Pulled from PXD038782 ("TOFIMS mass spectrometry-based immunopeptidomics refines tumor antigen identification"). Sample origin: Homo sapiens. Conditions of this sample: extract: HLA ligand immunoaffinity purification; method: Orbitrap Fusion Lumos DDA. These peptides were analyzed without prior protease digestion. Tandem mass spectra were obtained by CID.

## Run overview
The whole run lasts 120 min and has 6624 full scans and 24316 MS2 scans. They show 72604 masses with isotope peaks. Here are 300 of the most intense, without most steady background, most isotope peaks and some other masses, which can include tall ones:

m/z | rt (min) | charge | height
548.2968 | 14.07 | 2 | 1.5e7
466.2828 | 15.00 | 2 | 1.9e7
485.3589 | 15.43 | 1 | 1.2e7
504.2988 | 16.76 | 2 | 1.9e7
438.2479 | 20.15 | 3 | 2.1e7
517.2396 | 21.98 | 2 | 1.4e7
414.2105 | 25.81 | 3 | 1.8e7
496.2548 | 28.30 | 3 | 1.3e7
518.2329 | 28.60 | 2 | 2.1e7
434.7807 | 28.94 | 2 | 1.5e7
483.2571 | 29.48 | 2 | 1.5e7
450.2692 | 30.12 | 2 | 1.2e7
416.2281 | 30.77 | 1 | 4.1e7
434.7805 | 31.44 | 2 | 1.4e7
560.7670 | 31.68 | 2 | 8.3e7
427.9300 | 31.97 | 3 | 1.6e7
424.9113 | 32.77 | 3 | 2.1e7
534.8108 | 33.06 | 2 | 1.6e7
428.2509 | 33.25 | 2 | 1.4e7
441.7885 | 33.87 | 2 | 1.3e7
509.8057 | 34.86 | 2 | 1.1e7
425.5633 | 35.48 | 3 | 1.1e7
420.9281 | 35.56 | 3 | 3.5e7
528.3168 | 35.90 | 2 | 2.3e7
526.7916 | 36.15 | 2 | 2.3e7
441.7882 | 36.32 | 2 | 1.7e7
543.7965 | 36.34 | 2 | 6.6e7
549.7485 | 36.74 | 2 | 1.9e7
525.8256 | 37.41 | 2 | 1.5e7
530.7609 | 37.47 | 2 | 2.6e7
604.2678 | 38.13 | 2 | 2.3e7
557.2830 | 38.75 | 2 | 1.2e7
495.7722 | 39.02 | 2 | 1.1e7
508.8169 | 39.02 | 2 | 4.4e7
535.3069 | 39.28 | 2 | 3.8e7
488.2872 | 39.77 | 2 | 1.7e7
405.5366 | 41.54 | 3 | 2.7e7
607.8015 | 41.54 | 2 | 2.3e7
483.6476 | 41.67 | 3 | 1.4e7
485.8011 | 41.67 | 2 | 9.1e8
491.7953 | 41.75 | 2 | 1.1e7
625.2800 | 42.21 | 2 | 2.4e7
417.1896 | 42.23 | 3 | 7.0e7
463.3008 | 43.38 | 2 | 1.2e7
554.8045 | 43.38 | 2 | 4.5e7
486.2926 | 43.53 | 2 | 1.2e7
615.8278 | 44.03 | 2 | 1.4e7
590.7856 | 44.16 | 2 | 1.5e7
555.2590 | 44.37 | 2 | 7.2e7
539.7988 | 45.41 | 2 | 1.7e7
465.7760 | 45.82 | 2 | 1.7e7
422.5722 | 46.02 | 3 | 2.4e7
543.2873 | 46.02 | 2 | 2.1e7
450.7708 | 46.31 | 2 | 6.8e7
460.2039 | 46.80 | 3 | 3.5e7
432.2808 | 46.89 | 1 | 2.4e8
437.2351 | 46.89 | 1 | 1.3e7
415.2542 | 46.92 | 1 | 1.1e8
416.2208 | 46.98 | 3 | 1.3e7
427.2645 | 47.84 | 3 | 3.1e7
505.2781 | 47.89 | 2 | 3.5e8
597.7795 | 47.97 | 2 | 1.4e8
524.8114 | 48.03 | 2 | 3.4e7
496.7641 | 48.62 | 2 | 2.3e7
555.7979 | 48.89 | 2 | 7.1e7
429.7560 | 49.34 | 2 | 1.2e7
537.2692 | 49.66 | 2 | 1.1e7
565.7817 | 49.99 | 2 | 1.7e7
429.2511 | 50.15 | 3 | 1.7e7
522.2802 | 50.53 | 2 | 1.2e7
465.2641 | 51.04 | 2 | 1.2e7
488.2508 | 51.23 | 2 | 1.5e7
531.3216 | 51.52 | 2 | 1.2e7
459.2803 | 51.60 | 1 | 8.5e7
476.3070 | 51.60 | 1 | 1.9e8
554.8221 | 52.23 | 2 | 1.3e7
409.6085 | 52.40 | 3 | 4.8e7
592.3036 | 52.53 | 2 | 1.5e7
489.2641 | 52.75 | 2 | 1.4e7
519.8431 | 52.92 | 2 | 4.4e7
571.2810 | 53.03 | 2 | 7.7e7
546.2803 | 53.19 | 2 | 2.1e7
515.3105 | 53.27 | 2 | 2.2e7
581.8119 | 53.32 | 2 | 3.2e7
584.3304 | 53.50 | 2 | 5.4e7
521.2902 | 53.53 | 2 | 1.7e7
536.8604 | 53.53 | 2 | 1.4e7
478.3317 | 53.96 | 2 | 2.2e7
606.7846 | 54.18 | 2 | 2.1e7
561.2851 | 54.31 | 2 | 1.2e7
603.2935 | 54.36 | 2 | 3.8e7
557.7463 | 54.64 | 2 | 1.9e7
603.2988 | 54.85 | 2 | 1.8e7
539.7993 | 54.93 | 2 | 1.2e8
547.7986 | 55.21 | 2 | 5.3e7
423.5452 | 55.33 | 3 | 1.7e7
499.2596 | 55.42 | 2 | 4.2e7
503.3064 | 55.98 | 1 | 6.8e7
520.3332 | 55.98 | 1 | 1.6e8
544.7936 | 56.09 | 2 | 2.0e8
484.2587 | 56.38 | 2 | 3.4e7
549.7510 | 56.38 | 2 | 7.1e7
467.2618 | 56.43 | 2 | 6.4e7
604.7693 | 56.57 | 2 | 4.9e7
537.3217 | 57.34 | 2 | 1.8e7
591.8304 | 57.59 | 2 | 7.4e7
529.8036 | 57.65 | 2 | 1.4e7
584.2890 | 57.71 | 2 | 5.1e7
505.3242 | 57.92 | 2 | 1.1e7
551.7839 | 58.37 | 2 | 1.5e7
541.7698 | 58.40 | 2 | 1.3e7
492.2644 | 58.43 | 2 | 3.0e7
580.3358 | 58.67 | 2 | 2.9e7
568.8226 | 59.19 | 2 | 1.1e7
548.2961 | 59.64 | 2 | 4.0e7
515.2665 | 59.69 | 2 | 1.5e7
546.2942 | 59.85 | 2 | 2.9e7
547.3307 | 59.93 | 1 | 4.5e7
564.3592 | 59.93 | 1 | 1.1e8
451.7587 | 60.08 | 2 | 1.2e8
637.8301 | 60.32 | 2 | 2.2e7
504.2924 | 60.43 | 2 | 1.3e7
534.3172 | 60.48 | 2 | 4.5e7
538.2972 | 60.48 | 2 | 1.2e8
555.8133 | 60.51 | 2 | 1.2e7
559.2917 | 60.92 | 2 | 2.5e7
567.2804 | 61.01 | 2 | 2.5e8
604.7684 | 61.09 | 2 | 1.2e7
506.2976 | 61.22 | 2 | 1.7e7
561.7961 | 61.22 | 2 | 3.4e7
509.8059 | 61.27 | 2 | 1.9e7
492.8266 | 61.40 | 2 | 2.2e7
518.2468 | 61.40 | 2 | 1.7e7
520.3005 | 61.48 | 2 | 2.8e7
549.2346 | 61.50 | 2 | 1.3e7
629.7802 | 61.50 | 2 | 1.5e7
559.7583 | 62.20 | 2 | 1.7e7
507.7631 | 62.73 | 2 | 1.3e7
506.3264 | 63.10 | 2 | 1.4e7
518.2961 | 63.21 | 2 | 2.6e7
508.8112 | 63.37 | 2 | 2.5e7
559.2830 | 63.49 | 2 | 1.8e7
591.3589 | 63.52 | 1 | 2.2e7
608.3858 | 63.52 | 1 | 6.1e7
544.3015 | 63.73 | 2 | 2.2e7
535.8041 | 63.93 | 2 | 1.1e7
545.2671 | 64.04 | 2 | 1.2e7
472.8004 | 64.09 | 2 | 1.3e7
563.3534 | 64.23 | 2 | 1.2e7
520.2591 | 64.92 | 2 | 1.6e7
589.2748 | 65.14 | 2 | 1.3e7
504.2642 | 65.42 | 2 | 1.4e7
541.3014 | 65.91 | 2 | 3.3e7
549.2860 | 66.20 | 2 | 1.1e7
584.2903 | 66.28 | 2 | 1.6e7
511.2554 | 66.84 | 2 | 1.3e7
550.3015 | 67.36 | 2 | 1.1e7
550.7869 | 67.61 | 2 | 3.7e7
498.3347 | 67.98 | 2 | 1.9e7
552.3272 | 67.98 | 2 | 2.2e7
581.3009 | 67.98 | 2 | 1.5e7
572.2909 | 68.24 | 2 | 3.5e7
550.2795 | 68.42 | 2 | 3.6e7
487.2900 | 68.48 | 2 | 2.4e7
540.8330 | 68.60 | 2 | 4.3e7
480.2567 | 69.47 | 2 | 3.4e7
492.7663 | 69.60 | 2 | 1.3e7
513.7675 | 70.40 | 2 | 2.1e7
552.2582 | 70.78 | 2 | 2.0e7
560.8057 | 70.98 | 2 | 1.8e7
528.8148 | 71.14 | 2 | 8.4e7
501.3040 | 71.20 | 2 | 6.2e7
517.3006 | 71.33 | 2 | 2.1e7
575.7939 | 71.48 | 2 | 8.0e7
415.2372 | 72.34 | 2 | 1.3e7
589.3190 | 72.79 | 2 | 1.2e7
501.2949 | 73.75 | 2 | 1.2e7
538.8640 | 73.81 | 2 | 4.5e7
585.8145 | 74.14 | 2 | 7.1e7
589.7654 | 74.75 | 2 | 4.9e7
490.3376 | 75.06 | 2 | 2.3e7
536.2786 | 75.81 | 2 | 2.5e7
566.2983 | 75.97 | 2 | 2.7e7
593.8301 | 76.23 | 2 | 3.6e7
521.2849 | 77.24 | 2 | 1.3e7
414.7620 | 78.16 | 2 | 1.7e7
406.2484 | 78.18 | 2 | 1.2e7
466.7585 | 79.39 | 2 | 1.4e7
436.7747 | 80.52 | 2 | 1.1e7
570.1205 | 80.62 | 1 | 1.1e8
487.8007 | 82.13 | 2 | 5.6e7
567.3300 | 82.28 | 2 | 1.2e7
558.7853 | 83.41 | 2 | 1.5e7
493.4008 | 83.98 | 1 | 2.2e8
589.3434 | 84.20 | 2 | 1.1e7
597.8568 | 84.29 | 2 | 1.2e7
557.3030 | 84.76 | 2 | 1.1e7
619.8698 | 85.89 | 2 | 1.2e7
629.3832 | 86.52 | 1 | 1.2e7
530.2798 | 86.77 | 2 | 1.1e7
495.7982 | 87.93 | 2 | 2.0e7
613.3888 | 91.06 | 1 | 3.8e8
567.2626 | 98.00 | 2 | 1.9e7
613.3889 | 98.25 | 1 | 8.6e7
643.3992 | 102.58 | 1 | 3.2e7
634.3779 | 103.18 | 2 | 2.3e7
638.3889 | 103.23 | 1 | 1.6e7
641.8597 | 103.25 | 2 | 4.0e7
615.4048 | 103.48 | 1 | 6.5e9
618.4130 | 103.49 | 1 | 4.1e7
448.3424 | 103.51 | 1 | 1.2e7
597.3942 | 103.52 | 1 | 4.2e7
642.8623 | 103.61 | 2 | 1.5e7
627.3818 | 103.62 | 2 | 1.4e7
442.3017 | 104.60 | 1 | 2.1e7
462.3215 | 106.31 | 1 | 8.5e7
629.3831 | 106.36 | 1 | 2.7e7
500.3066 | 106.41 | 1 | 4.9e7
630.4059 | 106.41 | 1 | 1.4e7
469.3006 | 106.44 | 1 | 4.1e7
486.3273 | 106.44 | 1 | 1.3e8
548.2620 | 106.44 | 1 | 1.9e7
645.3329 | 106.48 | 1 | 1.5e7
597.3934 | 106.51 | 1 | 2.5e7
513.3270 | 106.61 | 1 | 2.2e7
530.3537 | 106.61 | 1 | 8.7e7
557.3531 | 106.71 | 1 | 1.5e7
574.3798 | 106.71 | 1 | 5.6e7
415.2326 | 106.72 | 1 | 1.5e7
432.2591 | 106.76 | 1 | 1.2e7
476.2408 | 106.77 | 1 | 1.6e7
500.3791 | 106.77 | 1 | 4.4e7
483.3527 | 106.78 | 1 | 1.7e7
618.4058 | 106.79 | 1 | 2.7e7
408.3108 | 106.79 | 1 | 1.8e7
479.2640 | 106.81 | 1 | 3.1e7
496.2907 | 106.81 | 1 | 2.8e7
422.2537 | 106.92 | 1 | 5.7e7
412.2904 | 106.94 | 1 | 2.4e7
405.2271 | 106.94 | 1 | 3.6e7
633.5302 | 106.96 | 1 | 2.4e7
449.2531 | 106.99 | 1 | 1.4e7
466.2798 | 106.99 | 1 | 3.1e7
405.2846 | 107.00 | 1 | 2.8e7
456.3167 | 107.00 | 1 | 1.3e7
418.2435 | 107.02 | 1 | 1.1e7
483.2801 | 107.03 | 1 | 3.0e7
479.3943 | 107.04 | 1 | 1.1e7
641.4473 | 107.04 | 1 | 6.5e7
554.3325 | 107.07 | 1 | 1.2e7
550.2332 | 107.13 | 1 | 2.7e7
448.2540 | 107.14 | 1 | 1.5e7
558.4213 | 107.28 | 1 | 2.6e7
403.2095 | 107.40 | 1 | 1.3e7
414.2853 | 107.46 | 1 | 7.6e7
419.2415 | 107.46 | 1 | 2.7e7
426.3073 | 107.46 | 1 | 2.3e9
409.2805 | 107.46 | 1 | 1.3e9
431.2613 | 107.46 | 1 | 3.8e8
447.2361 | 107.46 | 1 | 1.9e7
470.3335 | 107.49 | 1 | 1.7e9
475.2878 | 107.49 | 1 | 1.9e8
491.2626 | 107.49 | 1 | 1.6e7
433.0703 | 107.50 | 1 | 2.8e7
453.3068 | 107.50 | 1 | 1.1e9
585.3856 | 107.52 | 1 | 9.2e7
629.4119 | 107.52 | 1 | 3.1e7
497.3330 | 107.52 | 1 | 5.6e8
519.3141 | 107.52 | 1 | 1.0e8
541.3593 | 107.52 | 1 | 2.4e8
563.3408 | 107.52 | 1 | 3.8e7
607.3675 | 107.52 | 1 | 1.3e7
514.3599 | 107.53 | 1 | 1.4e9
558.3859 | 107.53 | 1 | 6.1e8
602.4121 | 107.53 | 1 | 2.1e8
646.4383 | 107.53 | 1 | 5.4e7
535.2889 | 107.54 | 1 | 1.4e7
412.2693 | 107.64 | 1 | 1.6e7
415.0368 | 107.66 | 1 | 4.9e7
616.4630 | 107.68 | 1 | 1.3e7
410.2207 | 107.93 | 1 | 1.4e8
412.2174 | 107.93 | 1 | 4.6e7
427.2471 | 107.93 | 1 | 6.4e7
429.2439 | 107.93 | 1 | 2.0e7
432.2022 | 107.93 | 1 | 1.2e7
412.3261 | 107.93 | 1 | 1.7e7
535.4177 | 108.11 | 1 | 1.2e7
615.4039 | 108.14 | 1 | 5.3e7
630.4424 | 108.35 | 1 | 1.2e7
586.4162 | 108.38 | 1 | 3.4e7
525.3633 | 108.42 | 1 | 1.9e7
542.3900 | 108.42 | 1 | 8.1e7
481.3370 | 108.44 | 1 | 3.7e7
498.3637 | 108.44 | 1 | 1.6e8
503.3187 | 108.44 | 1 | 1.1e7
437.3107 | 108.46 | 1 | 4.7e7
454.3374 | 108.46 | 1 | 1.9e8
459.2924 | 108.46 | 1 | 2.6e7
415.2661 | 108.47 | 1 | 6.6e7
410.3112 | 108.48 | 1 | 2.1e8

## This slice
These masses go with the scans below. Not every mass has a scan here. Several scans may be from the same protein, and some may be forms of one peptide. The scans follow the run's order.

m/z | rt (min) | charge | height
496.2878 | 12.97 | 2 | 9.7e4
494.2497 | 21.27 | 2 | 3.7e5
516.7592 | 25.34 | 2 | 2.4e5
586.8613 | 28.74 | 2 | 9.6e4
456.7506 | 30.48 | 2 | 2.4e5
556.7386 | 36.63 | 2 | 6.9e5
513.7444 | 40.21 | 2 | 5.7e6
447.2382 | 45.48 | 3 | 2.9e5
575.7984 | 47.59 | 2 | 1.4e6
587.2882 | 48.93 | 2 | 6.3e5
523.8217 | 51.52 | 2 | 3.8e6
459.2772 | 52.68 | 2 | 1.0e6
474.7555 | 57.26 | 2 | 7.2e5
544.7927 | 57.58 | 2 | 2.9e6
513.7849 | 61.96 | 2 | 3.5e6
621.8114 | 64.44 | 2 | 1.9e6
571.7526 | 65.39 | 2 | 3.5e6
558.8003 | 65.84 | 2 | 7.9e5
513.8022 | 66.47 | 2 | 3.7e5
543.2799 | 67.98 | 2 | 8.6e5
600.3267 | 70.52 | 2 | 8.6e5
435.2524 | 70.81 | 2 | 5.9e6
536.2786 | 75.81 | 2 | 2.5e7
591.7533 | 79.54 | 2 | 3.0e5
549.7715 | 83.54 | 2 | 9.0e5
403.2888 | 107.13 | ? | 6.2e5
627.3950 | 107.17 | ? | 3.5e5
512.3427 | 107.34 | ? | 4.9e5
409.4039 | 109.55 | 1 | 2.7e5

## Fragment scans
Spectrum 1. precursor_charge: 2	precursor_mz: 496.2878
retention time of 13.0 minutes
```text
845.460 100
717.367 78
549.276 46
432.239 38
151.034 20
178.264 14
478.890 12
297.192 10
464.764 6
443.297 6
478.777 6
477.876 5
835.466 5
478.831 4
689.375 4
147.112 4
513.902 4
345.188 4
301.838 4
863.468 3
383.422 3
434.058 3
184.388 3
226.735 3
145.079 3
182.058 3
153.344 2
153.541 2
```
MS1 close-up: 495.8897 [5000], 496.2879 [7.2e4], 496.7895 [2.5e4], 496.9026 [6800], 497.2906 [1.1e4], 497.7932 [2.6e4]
Top hit: RTSGFPAKK [99%]
From: Cadherin-6 (CDH6, P55285)
Fragment matches: y1 = 147.112, int. PAK = 297.192, b3 = 345.188, y4 = 443.297, b5 = 549.276, a7 = 689.375, b7 = 717.367, y8 = 835.466, b8 = 845.460

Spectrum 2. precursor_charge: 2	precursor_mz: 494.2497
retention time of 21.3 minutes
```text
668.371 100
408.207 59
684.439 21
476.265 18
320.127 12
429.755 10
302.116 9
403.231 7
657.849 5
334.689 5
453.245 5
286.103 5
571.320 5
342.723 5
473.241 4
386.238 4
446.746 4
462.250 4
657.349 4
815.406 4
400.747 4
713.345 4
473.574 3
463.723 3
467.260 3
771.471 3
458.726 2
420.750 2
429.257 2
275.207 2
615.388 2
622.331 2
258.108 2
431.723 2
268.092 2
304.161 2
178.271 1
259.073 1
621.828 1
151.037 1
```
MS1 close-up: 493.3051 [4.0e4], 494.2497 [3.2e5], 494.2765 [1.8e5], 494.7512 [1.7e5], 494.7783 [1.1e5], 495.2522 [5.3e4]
Top hit: ATM[+15.9949]PPAVER [99%]
From: Probable ATP-dependent RNA helicase DDX23 (DDX23, Q9BUQ8)
Fragment matches: b3-H2O = 302.116, y2 = 304.161, b3 = 320.127, y6++ = 334.689, y3 = 403.231, y7++ = 408.207, y8++ = 458.726, parent-CH4SO++ = 462.250, y5 = 571.320, y6 = 668.371, y7 = 815.406

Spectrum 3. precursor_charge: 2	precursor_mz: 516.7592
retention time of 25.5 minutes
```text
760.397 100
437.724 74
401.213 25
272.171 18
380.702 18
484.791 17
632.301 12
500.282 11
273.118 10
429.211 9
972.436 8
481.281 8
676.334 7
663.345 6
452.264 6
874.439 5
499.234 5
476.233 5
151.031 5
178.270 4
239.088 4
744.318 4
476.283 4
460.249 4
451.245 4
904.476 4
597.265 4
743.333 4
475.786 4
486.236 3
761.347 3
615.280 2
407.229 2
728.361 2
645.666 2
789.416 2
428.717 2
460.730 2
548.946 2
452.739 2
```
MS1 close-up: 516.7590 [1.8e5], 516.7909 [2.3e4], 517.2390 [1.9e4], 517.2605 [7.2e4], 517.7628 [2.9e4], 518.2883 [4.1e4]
Top hit: ASNPYVEPR [99%]
From: Cadherin-6 (CDH6, P55285)
Fragment matches: y2 = 272.171, b3 = 273.118, y6++ = 380.702, y3 = 401.213, y7-H2O++ = 428.717, y7-NH3++ = 429.211, y7++ = 437.724, y4 = 500.282, b6-NH3 = 615.280, b6 = 632.301, y5 = 663.345, b7-H2O = 743.333, b7-NH3 = 744.318, y6 = 760.397, b7 = 761.347, y7 = 874.439

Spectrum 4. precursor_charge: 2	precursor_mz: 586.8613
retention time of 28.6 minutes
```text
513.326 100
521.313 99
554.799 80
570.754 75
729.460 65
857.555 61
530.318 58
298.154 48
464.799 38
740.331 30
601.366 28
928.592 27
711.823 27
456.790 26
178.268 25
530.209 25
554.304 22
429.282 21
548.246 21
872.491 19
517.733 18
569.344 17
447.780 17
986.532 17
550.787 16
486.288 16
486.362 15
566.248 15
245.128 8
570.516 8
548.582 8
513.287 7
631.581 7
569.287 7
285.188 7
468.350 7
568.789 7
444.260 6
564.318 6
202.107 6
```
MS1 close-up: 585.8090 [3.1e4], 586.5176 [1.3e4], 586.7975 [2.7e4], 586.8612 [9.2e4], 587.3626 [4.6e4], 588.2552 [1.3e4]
Top hit: FPAKKRALEL [99%]
From: Cadherin-6 (CDH6, P55285)
Fragment matches: b2 = 245.128, b3-H2O = 298.154, y7++ = 429.282, b4 = 444.260, b8++ = 456.790, y8++ = 464.799, y9++ = 513.326, b9++ = 521.313, y5 = 601.366, y6 = 729.460, y7 = 857.555, y8 = 928.592

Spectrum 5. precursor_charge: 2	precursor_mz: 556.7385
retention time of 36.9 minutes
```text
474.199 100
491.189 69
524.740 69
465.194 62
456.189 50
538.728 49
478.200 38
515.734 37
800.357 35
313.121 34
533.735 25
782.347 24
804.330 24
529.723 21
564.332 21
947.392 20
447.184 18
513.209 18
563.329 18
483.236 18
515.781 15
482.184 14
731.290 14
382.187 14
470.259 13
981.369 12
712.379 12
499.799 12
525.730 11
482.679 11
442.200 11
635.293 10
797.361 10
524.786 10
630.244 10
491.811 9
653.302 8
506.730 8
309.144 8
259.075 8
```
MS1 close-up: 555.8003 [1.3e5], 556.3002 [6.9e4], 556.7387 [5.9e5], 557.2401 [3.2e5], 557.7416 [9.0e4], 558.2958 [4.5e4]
Top hit: PFHTSTEM[+15.9949]F [99%]
From: Short-chain dehydrogenase/reductase 3 (DHRS3, O75911)
Fragment matches: y2 = 313.121, b3 = 382.187, b8-H2O++ = 465.194, b8++ = 474.199, b4 = 483.236, parent-CH4SO++ = 524.740, y5 = 630.244, b6-H2O = 653.302, y6 = 731.290, b7-H2O = 782.347, b7 = 800.357, b8 = 947.392

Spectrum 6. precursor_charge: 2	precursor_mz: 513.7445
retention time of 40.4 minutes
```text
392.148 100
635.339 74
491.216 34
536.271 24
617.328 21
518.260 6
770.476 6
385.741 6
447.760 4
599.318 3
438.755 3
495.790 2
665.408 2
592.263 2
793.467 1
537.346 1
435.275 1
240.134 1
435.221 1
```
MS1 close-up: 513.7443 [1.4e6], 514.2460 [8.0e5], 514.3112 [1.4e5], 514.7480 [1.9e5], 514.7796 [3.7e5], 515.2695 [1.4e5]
Top hit: VYTATVPEM[+15.9949] [90%]
From: Cadherin-6 (CDH6, P55285)
Fragment matches: y3 = 392.148, b4 = 435.221, y4 = 491.216, b5-H2O = 518.260, b5 = 536.271, y5 = 592.263, b6-H2O = 617.328, b6 = 635.339

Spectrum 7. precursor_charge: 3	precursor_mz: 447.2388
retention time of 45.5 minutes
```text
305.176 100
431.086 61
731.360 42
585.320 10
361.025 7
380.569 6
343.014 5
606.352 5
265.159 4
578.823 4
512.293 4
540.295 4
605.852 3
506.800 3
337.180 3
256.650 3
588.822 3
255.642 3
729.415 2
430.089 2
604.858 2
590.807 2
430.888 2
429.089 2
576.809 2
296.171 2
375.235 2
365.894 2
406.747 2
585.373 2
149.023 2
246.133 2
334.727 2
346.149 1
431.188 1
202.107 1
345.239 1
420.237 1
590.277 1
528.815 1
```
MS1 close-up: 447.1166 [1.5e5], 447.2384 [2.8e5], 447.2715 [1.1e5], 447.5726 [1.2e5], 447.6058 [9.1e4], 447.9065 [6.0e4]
Top hit: YPIEIDPHRTV [98%]
From: 7-methylguanosine phosphate-specific 5'-nucleotidase (NT5C3B, Q969T7)
Fragment matches: y4++ = 256.650, y5-H2O++ = 296.171, y5++ = 305.176, y3 = 375.235, y4 = 512.293, y9++ = 540.295, y10++ = 588.822, b6 = 731.360

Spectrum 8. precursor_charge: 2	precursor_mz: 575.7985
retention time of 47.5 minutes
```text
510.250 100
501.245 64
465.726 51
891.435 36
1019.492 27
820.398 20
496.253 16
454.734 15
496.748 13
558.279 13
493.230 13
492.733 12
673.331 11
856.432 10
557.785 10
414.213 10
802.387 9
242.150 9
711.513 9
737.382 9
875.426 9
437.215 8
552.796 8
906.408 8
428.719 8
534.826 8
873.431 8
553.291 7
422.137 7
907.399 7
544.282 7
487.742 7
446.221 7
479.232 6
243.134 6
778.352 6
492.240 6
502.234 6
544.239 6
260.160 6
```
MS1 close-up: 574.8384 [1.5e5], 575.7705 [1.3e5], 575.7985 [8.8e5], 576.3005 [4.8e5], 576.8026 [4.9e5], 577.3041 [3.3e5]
Top hit: IYHTGTFAQI [99%]
From: Lon protease homolog, mitochondrial (LONP1, P36776)
Fragment matches: y2-H2O = 242.150, y2-NH3 = 243.134, y2 = 260.160, b3 = 414.213, y8-H2O++ = 428.719, b8-H2O++ = 437.215, b8++ = 446.221, b9-H2O++ = 501.245, b9++ = 510.250, b6 = 673.331, y7 = 737.382, b7-H2O = 802.387, b7 = 820.398, y8-H2O = 856.432, b8-H2O = 873.431, b8 = 891.435, b9 = 1019.492

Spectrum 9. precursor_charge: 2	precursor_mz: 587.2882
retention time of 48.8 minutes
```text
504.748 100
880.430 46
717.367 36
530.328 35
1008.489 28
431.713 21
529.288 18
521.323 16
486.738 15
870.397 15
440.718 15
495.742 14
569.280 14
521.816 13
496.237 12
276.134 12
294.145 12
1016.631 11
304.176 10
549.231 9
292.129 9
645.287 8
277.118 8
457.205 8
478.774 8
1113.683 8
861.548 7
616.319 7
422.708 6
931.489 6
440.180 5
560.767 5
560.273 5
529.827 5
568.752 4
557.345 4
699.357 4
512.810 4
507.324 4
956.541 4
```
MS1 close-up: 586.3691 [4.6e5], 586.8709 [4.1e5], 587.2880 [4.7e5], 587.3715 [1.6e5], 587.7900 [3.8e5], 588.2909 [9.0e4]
Top hit: RFPQSTYQF [99%]
From: Cadherin-6 (CDH6, P55285) (or a close relative)
Fragment matches: y2-H2O = 276.134, y2-NH3 = 277.118, int. YQ = 292.129, y2 = 294.145, b2 = 304.176, b7-H2O++ = 431.713, y3-NH3 = 440.180, b7++ = 440.718, y3 = 457.205, b8-H2O++ = 495.742, b8-NH3++ = 496.237, b8++ = 504.748, b4 = 529.288, b5 = 616.319, y5 = 645.287, b6-H2O = 699.357, b6 = 717.367, y7 = 870.397, b7 = 880.430, b8 = 1008.489

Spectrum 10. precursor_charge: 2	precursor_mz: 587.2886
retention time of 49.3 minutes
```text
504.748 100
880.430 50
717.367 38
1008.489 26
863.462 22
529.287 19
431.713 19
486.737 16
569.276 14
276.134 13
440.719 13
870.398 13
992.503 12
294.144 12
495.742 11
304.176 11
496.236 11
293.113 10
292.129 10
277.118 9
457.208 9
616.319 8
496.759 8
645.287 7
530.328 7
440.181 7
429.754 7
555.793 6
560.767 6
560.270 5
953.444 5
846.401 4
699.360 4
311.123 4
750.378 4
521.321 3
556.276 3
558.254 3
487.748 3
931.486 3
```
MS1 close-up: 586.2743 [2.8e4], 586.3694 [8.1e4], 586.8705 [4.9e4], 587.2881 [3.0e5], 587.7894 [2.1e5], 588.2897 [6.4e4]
The same precursor as scan 9. Recurring here: scan 9's b7, b7++, b8, b8++, y2, y3, y5 and y7.
Top hit: RFPQSTYQF [99%]
From: Cadherin-6 (CDH6, P55285) (or a close relative)
Fragment matches: y2-H2O = 276.134, y2-NH3 = 277.118, int. YQ = 292.129, y2 = 294.144, b2 = 304.176, b7-H2O++ = 431.713, y3-NH3 = 440.181, b7++ = 440.719, y3 = 457.208, b8-H2O++ = 495.742, b8-NH3++ = 496.236, b8++ = 504.748, b4 = 529.287, y4 = 558.254, b5 = 616.319, y5 = 645.287, b6-H2O = 699.360, b6 = 717.367, y7 = 870.398, b7 = 880.430, b8 = 1008.489

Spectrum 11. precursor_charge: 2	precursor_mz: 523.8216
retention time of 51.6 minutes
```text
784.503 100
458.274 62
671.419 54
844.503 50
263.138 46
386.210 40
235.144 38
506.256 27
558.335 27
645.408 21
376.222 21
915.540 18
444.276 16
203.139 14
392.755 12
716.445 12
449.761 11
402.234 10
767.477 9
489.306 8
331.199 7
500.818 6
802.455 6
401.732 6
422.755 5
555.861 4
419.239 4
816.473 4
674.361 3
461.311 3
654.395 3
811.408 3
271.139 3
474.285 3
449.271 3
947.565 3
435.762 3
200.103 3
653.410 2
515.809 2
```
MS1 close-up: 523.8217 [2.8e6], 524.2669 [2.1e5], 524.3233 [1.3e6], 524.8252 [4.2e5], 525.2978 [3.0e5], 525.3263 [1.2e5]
Top hit: VYILRAQAI [99%]
From: Cadherin-6 (CDH6, P55285)
Fragment matches: int. AQ = 200.103, y2 = 203.139, a2 = 235.144, b2 = 263.138, int. AQA = 271.139, y3 = 331.199, b3 = 376.222, y7++ = 392.755, y4 = 402.234, b7++ = 422.755, b8-H2O++ = 449.271, b8-NH3++ = 449.761, b8++ = 458.274, a4 = 461.311, y8++ = 474.285, b4 = 489.306, y5 = 558.335, b5 = 645.408, y6-NH3 = 654.395, y6 = 671.419, b6 = 716.445, y7-NH3 = 767.477, y7 = 784.503, b7 = 844.503, b8 = 915.540, y8 = 947.565

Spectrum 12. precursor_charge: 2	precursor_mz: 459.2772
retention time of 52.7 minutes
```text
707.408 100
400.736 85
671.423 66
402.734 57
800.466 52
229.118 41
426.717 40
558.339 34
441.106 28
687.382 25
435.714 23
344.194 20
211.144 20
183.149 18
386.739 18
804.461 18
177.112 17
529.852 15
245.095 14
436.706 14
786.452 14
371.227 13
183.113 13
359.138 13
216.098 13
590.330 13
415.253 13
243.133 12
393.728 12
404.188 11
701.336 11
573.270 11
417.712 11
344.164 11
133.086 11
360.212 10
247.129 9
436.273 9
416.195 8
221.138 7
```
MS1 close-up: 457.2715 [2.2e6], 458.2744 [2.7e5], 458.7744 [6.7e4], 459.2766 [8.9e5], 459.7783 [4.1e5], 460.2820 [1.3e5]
Top hit: LPPHILEV [99%]
From: Probable ATP-dependent RNA helicase DDX23 (DDX23, Q9BUQ8)
Fragment matches: a2 = 183.149, b2 = 211.144, y2-H2O = 229.118, int. LE = 243.133, y2 = 247.129, y3 = 360.212, y7-H2O++ = 393.728, b7++ = 400.736, y7++ = 402.734, b5 = 558.339, int. PHILE = 590.330, b6 = 671.423, int. PPHILE = 687.382, y6 = 707.408, y7-H2O = 786.452, b7 = 800.466, y7 = 804.461

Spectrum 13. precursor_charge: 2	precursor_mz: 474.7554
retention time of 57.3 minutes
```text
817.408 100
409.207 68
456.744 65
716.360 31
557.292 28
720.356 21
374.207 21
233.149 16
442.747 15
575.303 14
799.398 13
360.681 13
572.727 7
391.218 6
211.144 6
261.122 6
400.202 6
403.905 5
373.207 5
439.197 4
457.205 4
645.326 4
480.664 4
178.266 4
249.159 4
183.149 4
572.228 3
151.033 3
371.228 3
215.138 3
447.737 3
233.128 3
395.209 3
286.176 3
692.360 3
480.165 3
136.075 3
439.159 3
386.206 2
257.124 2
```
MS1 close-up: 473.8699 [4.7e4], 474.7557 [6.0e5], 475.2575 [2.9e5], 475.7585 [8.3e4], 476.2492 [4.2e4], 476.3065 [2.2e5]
Top hit: LPYPSSATL [99%]
From: Homeodomain-interacting protein kinase 3 (HIPK3, Q9H422)
Fragment matches: imm(Y) = 136.075, a2 = 183.149, b2 = 211.144, y2-H2O = 215.138, int. PY-CO = 233.128, y2 = 233.149, int. PY = 261.122, y3-H2O = 286.176, y4-H2O = 373.207, b3 = 374.207, y4 = 391.218, y6-H2O = 557.292, y6 = 575.303, b6 = 645.326, b7 = 716.360, y7-H2O = 720.356, b8-H2O = 799.398, b8 = 817.408

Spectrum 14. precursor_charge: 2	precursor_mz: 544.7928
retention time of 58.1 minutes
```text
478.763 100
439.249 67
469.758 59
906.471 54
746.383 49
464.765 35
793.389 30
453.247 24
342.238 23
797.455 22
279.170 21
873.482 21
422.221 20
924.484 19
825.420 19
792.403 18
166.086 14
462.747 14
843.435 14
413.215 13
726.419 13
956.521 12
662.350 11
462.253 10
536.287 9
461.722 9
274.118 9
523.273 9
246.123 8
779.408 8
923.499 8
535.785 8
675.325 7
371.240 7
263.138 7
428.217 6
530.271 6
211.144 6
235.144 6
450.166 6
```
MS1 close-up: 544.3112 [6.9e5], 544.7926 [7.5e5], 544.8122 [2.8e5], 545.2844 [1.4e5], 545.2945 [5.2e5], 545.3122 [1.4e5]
Top hit: QYAGKYVLF [99%]
From: Glutathione peroxidase 3 (GPX3, P22352)
Fragment matches: y1 = 166.086, b2-H2O = 274.118, y2 = 279.170, b8-H2O++ = 453.247, b8++ = 462.253, b5-H2O = 530.271, parent-H2O++ = 535.785, parent-H2O++ iso1 = 536.287, y6 = 726.419, b7-H2O = 792.403, b7-NH3 = 793.389, y7 = 797.455, b8-NH3 = 906.471, b8 = 923.499
Likely interfering peptide: TIRYPDPLI, 2+, precursor 544.31. Ions: y3 = 342.238, b3 = 371.240, b6 = 746.383, b7 = 843.435, y7 = 873.482, b8 = 956.521

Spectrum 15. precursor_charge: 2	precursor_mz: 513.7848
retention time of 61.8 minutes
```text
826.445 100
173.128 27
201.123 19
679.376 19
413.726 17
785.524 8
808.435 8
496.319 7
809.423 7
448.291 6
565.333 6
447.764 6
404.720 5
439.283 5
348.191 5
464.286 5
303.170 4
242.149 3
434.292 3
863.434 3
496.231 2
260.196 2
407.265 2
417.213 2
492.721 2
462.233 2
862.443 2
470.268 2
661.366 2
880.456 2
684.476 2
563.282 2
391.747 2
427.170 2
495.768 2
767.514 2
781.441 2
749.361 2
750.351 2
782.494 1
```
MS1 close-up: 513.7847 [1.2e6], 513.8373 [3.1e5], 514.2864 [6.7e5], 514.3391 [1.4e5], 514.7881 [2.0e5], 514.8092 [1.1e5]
Top hit: SLFNTGFLK [99%]
From: tRNA (guanine(27)-N(2))-dimethyltransferase (TRMT1L, Q7Z2T5)
Fragment matches: a2 = 173.128, b2 = 201.123, y2 = 260.196, b3 = 348.191, y7-H2O++ = 404.720, y3 = 407.265, y7++ = 413.726, b4 = 462.233, y4 = 464.286, y8++ = 470.268, b5 = 563.282, y5 = 565.333, y6-H2O = 661.366, y6 = 679.376, b7-H2O = 749.361, b7-NH3 = 750.351, y7-H2O = 808.435, y7-NH3 = 809.423, y7 = 826.445, b8-H2O = 862.443, b8-NH3 = 863.434, b8 = 880.456

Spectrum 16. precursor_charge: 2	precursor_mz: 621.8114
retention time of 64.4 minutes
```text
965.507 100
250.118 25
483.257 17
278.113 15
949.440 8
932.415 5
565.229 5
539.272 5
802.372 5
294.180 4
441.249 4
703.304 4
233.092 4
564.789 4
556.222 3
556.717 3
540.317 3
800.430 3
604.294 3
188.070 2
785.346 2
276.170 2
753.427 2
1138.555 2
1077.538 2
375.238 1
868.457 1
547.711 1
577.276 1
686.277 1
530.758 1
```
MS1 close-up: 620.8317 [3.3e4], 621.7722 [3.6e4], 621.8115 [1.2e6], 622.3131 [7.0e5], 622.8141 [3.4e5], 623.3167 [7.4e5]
Top hit: NYPDNVVFKF [99%]
From: Pyruvate carboxylase, mitochondrial (PC, P11498)
Fragment matches: a2 = 250.118, y2-H2O = 276.170, b2 = 278.113, y2 = 294.180, int. VFK = 375.238, y3 = 441.249, y8++ = 483.257, b9-NH3++ = 530.758, b9++ = 539.272, y4 = 540.317, y9++ = 564.789, b6-NH3 = 686.277, b6 = 703.304, y6 = 753.427, b7-NH3 = 785.346, b7 = 802.372, y7 = 868.457, b8-NH3 = 932.415, b8 = 949.440, y8 = 965.507, b9 = 1077.538

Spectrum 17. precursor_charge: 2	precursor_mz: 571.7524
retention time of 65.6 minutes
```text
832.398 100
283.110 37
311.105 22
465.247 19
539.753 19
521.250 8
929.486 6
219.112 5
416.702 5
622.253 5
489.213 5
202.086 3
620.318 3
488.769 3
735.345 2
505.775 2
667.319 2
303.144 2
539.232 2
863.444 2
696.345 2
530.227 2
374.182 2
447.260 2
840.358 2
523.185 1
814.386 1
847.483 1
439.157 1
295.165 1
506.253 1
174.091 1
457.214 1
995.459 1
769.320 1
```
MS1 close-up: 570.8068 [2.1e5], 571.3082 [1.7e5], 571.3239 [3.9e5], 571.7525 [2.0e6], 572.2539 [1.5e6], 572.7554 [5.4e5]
Top hit: M[+15.9949]YPDVFAHF [99%]
From: Pyruvate carboxylase, mitochondrial (PC, P11498)
Fragment matches: int. FA = 219.112, a2 = 283.110, y2 = 303.144, b2 = 311.105, y3 = 374.182, y7++ = 416.702, b8++ = 489.213, y4 = 521.250, b4 = 523.185, parent-CH4SO++ = 539.753, y5 = 620.318, b5 = 622.253, int. PDVFAH = 667.319, y6 = 735.345, b6 = 769.320, y7-H2O = 814.386, y7 = 832.398, b7 = 840.358, y8 = 995.459

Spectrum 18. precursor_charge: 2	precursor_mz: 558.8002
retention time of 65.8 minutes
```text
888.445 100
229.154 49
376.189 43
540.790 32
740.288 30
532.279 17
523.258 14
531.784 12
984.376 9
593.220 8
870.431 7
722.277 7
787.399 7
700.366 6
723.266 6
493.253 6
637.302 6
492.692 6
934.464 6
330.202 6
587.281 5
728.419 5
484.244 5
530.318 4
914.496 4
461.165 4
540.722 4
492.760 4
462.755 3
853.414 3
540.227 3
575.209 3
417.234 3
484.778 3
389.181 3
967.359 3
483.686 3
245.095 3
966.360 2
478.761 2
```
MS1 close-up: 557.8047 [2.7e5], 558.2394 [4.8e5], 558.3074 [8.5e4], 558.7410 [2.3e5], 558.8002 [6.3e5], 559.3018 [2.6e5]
Top hit: QPYPTLSTPL [99%]
From: Cadherin-6 (CDH6, P55285)
Fragment matches: y2 = 229.154, y3 = 330.202, b3 = 389.181, y4 = 417.234, y5 = 530.318, b5 = 587.281, b6 = 700.366, y7 = 728.419, b7 = 787.399, b8-H2O = 870.431, b8 = 888.445
Likely interfering peptide: EYGENFPM[+15.9949]L, 2+, precursor 558.24. Ions: y3 = 376.189, y4 = 523.258, b5 = 593.220, y5 = 637.302, b6 = 740.288, b8 = 984.376

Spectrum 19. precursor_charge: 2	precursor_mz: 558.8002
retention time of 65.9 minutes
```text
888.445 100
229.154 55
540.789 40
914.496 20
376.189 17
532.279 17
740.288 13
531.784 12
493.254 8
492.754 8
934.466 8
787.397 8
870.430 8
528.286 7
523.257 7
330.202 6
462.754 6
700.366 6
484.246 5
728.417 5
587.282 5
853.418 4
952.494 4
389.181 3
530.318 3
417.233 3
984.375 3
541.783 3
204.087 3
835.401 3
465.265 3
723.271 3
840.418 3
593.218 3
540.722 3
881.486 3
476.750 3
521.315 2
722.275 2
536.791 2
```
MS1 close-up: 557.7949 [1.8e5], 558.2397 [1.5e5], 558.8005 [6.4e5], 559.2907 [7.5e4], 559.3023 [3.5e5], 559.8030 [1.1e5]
The same precursor as scan 18 and at about the same time. The peaks in common include that scan's b6, b7, b8, y2, y3, y4, y5 and y7.
Top hit: QPYPTLSTPL [99%]
From: Cadherin-6 (CDH6, P55285)
Fragment matches: y2 = 229.154, y3 = 330.202, b3 = 389.181, y4 = 417.233, y5 = 530.318, b5 = 587.282, b6 = 700.366, y7 = 728.417, b7 = 787.397, b8-H2O = 870.430, b8 = 888.445
Likely interfering peptide: EYGENFPM[+15.9949]L, 2+, precursor 558.24. Ions: y3 = 376.189, y4 = 523.257, b5 = 593.218, b6 = 740.288, b8 = 984.375

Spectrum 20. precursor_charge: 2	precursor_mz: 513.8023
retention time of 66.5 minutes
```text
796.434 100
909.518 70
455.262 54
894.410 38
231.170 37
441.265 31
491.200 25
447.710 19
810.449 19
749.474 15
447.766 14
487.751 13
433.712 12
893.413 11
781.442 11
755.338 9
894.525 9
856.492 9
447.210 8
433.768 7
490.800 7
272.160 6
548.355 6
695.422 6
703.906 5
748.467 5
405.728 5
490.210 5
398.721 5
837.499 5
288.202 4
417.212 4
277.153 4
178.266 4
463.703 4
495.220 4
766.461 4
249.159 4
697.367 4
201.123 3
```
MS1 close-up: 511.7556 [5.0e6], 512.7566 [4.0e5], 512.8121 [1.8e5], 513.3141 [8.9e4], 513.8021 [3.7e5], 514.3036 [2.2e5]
Top hit: VALEHFVLV [95%]
From: tRNA (guanine(27)-N(2))-dimethyltransferase (TRMT1L, Q7Z2T5)
Fragment matches: y2 = 231.170, b7++ = 398.721, b8++ = 455.262, b6 = 697.367, b7 = 796.434, y7 = 856.492, b8 = 909.518

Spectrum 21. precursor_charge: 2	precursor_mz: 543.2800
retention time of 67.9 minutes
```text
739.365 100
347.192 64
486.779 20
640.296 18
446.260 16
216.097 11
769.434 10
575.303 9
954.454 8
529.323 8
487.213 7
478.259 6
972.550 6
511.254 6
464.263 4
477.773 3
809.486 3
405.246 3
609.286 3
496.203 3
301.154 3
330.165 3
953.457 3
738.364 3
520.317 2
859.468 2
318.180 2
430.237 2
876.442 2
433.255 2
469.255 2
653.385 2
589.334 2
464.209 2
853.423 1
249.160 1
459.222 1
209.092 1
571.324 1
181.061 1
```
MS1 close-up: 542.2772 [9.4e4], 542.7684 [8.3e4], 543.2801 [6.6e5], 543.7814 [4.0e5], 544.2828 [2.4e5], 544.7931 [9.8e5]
Top hit: AYLYEVSQL [99%]
From: Cytosolic non-specific dipeptidase (CNDP2, Q96KP4)
Fragment matches: int. SQ = 216.097, y3-NH3 = 330.165, y3 = 347.192, y4 = 446.260, b4 = 511.254, y5 = 575.303, b5 = 640.296, y6 = 738.364, b6 = 739.365, b8 = 954.454

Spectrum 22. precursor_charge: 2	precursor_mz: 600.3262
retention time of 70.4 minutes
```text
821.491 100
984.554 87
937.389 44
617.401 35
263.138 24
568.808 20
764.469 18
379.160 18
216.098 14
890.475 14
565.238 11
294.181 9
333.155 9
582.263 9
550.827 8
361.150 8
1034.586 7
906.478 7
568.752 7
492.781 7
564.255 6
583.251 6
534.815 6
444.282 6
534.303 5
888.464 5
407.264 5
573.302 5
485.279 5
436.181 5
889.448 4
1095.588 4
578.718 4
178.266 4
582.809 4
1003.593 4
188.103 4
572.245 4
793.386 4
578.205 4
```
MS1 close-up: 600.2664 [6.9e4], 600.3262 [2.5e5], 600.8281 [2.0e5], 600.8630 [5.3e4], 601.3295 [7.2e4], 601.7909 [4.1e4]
Top hit: NTYGFPIIFK [99%]
From: Pyruvate carboxylase, mitochondrial (PC, P11498)
Fragment matches: a2 = 188.103, b2 = 216.098, y2 = 294.181, b3-H2O = 361.150, b3 = 379.160, y3 = 407.264, b4 = 436.181, y8++ = 492.781, y9-H2O++ = 534.303, b5-H2O = 565.238, b5 = 583.251, y5 = 617.401, y6 = 764.469, b7 = 793.386, y7 = 821.491, b8-H2O = 888.464, b8-NH3 = 889.448, b8 = 906.478, y8 = 984.554

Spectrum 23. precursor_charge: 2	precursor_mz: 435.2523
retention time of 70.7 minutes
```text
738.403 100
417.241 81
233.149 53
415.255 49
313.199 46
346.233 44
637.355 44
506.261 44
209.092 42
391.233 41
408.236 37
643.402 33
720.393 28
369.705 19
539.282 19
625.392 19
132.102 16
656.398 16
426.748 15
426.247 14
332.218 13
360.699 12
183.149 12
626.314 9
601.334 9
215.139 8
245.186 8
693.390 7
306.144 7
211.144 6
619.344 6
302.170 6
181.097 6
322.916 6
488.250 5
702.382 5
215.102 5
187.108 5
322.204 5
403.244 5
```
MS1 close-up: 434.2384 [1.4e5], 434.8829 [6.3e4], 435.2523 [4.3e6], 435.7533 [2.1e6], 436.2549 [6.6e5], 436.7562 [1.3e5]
Top hit: EPPLSLTI [98%]
From: Interleukin enhancer-binding factor 3 (ILF3, Q12906)
Fragment matches: y1 = 132.102, int. PL-CO = 183.149, b2-H2O = 209.092, int. PL = 211.144, y2-H2O = 215.139, y2 = 233.149, int. SLT = 302.170, b3-H2O = 306.144, y3 = 346.233, y4-H2O = 415.255, parent-H2O++ = 426.247, parent-H2O++ iso1 = 426.748, b5-H2O = 506.261, b6-H2O = 619.344, y6-H2O = 625.392, b6 = 637.355, y6 = 643.402, b7-H2O = 720.393, b7 = 738.403

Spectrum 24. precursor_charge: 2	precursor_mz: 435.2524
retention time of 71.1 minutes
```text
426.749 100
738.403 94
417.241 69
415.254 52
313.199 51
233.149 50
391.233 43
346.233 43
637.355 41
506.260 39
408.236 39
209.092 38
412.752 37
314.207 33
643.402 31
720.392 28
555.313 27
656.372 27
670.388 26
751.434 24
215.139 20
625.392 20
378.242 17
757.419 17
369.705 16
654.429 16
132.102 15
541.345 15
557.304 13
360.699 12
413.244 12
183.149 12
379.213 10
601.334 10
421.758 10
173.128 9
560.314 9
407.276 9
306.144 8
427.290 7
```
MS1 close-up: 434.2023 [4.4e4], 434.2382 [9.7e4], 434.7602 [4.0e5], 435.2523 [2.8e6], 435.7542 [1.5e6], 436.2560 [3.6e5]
Same precursor as scan 23 and at about the same time. The peaks in common include scan 23's b6, b7, y1, y2, y3 and y6.
Top hit: EPPLSLTI [99%]
From: Interleukin enhancer-binding factor 3 (ILF3, Q12906)
Fragment matches: y1 = 132.102, b2-H2O = 209.092, y2-H2O = 215.139, y2 = 233.149, b3-H2O = 306.144, int. LSL = 314.207, y3 = 346.233, y4-H2O = 415.254, b5-H2O = 506.260, y6-H2O = 625.392, b6 = 637.355, y6 = 643.402, b7-H2O = 720.392, b7 = 738.403

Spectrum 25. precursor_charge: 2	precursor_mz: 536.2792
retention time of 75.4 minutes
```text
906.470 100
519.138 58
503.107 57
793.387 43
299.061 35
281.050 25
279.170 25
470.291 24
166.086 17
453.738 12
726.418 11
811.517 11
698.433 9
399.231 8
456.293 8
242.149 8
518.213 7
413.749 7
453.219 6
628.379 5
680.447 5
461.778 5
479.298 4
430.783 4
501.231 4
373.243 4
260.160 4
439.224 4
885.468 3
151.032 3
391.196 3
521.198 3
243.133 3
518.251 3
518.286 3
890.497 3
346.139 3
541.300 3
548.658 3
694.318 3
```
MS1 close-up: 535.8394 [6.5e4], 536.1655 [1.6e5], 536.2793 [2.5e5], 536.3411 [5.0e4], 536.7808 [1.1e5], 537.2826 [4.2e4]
Against scan 14, this peptide measures about 17.03 Da lighter. The peaks in common include that scan's y1, y2 and y6. Moved by the same mass, divided by the ion's charge: that scan's b8 to 906.470, b8++ to 453.738.
Top hit: [-17.0265]-QYAGKYVLF [99%]
From: Glutathione peroxidase 3 (GPX3, P22352)
Fragment matches: y1 = 166.086, y2 = 279.170, b3 = 346.139, y7++ = 399.231, b8++ = 453.738, y4 = 541.300, b6 = 694.318, y6 = 726.418, b7 = 793.387, b8 = 906.470

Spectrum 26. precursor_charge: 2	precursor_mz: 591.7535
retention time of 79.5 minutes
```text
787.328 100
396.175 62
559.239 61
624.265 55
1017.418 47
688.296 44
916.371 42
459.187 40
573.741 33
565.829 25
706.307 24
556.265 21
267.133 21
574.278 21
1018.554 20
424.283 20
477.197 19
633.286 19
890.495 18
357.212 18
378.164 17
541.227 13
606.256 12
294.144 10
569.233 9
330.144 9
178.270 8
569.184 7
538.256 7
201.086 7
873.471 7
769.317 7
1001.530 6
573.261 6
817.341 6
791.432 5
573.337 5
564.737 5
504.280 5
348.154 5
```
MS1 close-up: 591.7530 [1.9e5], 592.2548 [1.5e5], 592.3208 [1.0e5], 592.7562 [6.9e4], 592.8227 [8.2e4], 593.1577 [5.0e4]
Top hit: EFAEFYETF [99%]
From: Cadherin-6 (CDH6, P55285)
Fragment matches: int. AE = 201.086, y2 = 267.133, b3-H2O = 330.144, b3 = 348.154, y3-H2O = 378.164, y3 = 396.175, b4-H2O = 459.187, b4 = 477.197, y4-H2O = 541.227, y4 = 559.239, b5-H2O = 606.256, b5 = 624.265, y5-H2O = 688.296, y5 = 706.307, b6-H2O = 769.317, b6 = 787.328, y6-H2O = 817.341, b7 = 916.371, b8 = 1017.418
Likely interfering peptide: IYLNSSLVQF, 2+, precursor 592.32. Ions: y2 = 294.144, b4 = 504.280, b7 = 791.432, b8 = 890.495, b9 = 1018.554

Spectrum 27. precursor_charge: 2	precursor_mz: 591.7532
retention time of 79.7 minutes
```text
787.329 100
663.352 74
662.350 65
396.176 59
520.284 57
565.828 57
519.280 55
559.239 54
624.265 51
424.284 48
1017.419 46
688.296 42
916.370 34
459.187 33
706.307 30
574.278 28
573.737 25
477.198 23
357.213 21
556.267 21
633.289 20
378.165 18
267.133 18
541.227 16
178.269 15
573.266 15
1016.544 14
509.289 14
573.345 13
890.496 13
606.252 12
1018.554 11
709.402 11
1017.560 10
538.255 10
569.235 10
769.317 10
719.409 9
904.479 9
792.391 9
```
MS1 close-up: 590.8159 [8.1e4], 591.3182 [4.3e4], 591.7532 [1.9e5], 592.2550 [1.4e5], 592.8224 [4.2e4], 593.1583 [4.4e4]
Same precursor as scan 26 and at about the same time. The peaks in common include that scan's b5, b6, b7, b8, y2, y3, y4 and y5.
Top hit: EFAEFYETF [99%]
From: Cadherin-6 (CDH6, P55285)
Fragment matches: y2 = 267.133, y3-H2O = 378.165, y3 = 396.176, b4-H2O = 459.187, b4 = 477.198, y4-H2O = 541.227, y4 = 559.239, b5-H2O = 606.252, b5 = 624.265, y5-H2O = 688.296, y5 = 706.307, b6-H2O = 769.317, b6 = 787.329, b7 = 916.370, b8 = 1017.419

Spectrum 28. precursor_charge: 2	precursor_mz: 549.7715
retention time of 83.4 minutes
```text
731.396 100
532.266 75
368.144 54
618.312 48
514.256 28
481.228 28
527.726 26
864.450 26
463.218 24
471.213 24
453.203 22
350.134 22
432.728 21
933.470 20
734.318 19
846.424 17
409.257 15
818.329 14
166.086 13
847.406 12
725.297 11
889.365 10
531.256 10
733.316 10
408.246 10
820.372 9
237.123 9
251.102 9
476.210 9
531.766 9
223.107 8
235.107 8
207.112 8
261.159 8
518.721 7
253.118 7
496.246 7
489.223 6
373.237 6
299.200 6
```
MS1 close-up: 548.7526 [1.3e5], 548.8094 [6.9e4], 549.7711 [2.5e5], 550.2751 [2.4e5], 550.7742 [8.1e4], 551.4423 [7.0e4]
Top hit: IFIDEIDSF [99%]
From: Outer mitochondrial transmembrane helix translocase (ATAD1, Q8NBU5)
Fragment matches: y1 = 166.086, y2-H2O = 235.107, y2 = 253.118, b2 = 261.159, y3-H2O = 350.134, y3 = 368.144, y4-H2O = 463.218, y4 = 481.228, b5 = 618.312, y6 = 725.297, b6 = 731.396, y7-H2O = 820.372, b7 = 846.424

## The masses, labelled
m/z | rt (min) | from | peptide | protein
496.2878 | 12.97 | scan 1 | RTSGFPAKK | CDH6
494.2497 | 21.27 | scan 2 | ATM[+15.9949]PPAVER | DDX23
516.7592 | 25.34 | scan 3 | ASNPYVEPR | CDH6
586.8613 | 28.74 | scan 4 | FPAKKRALEL | CDH6
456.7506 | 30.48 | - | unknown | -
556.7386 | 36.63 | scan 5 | PFHTSTEM[+15.9949]F | DHRS3
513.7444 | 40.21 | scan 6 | VYTATVPEM[+15.9949] | CDH6
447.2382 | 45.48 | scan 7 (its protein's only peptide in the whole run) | YPIEIDPHRTV | NT5C3B (rests on one peptide)
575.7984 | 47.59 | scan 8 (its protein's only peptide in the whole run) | IYHTGTFAQI | LONP1 (rests on one peptide)
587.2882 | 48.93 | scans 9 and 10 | RFPQSTYQF | CDH6 (or a close relative)
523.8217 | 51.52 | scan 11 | VYILRAQAI | CDH6
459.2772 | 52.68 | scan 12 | LPPHILEV | DDX23
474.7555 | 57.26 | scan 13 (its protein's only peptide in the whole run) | LPYPSSATL | HIPK3 (rests on one peptide)
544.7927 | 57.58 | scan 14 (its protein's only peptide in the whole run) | QYAGKYVLF | GPX3 (rests on one peptide)
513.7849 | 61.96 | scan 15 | SLFNTGFLK | TRMT1L
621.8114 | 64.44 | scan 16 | NYPDNVVFKF | PC
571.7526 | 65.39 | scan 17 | M[+15.9949]YPDVFAHF | PC
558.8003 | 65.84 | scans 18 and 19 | QPYPTLSTPL | CDH6
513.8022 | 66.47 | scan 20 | VALEHFVLV | TRMT1L
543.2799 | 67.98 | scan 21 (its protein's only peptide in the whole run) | AYLYEVSQL | CNDP2 (rests on one peptide)
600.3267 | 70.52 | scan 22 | NTYGFPIIFK | PC
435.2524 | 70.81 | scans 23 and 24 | EPPLSLTI | ILF3
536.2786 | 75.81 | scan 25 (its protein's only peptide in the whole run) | [-17.0265]-QYAGKYVLF | GPX3 (rests on one peptide)
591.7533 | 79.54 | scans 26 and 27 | EFAEFYETF | CDH6
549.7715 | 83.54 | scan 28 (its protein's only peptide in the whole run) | IFIDEIDSF | ATAD1 (rests on one peptide)
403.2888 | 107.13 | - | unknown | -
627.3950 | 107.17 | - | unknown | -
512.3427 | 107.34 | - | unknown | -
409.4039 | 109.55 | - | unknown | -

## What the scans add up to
- Scans 1, 3, 4, 6, 9, 10, 11, 18, 19, 26 and 27: 8 peptides of Cadherin-6 (CDH6, P55285). These scans cover residues 15-24, 27-40, 123-131, 163-171, 267-275, 349-357 and 487-495 of its 790 residues. 1 of the peptides could also come from a close relative.
- Scans 2 and 12: 2 peptides of Probable ATP-dependent RNA helicase DDX23 (DDX23, Q9BUQ8). These scans cover residues 398-405 and 607-615 of its 820 residues.
- Scans 15 and 20: 2 peptides of tRNA (guanine(27)-N(2))-dimethyltransferase (TRMT1L, Q7Z2T5). These scans cover residues 456-464 and 534-542 of its 733 residues.
- Scans 16, 17 and 22: 3 peptides of Pyruvate carboxylase, mitochondrial (PC, P11498). These scans cover residues 185-194, 653-662 and 1012-1020 of its 1178 residues.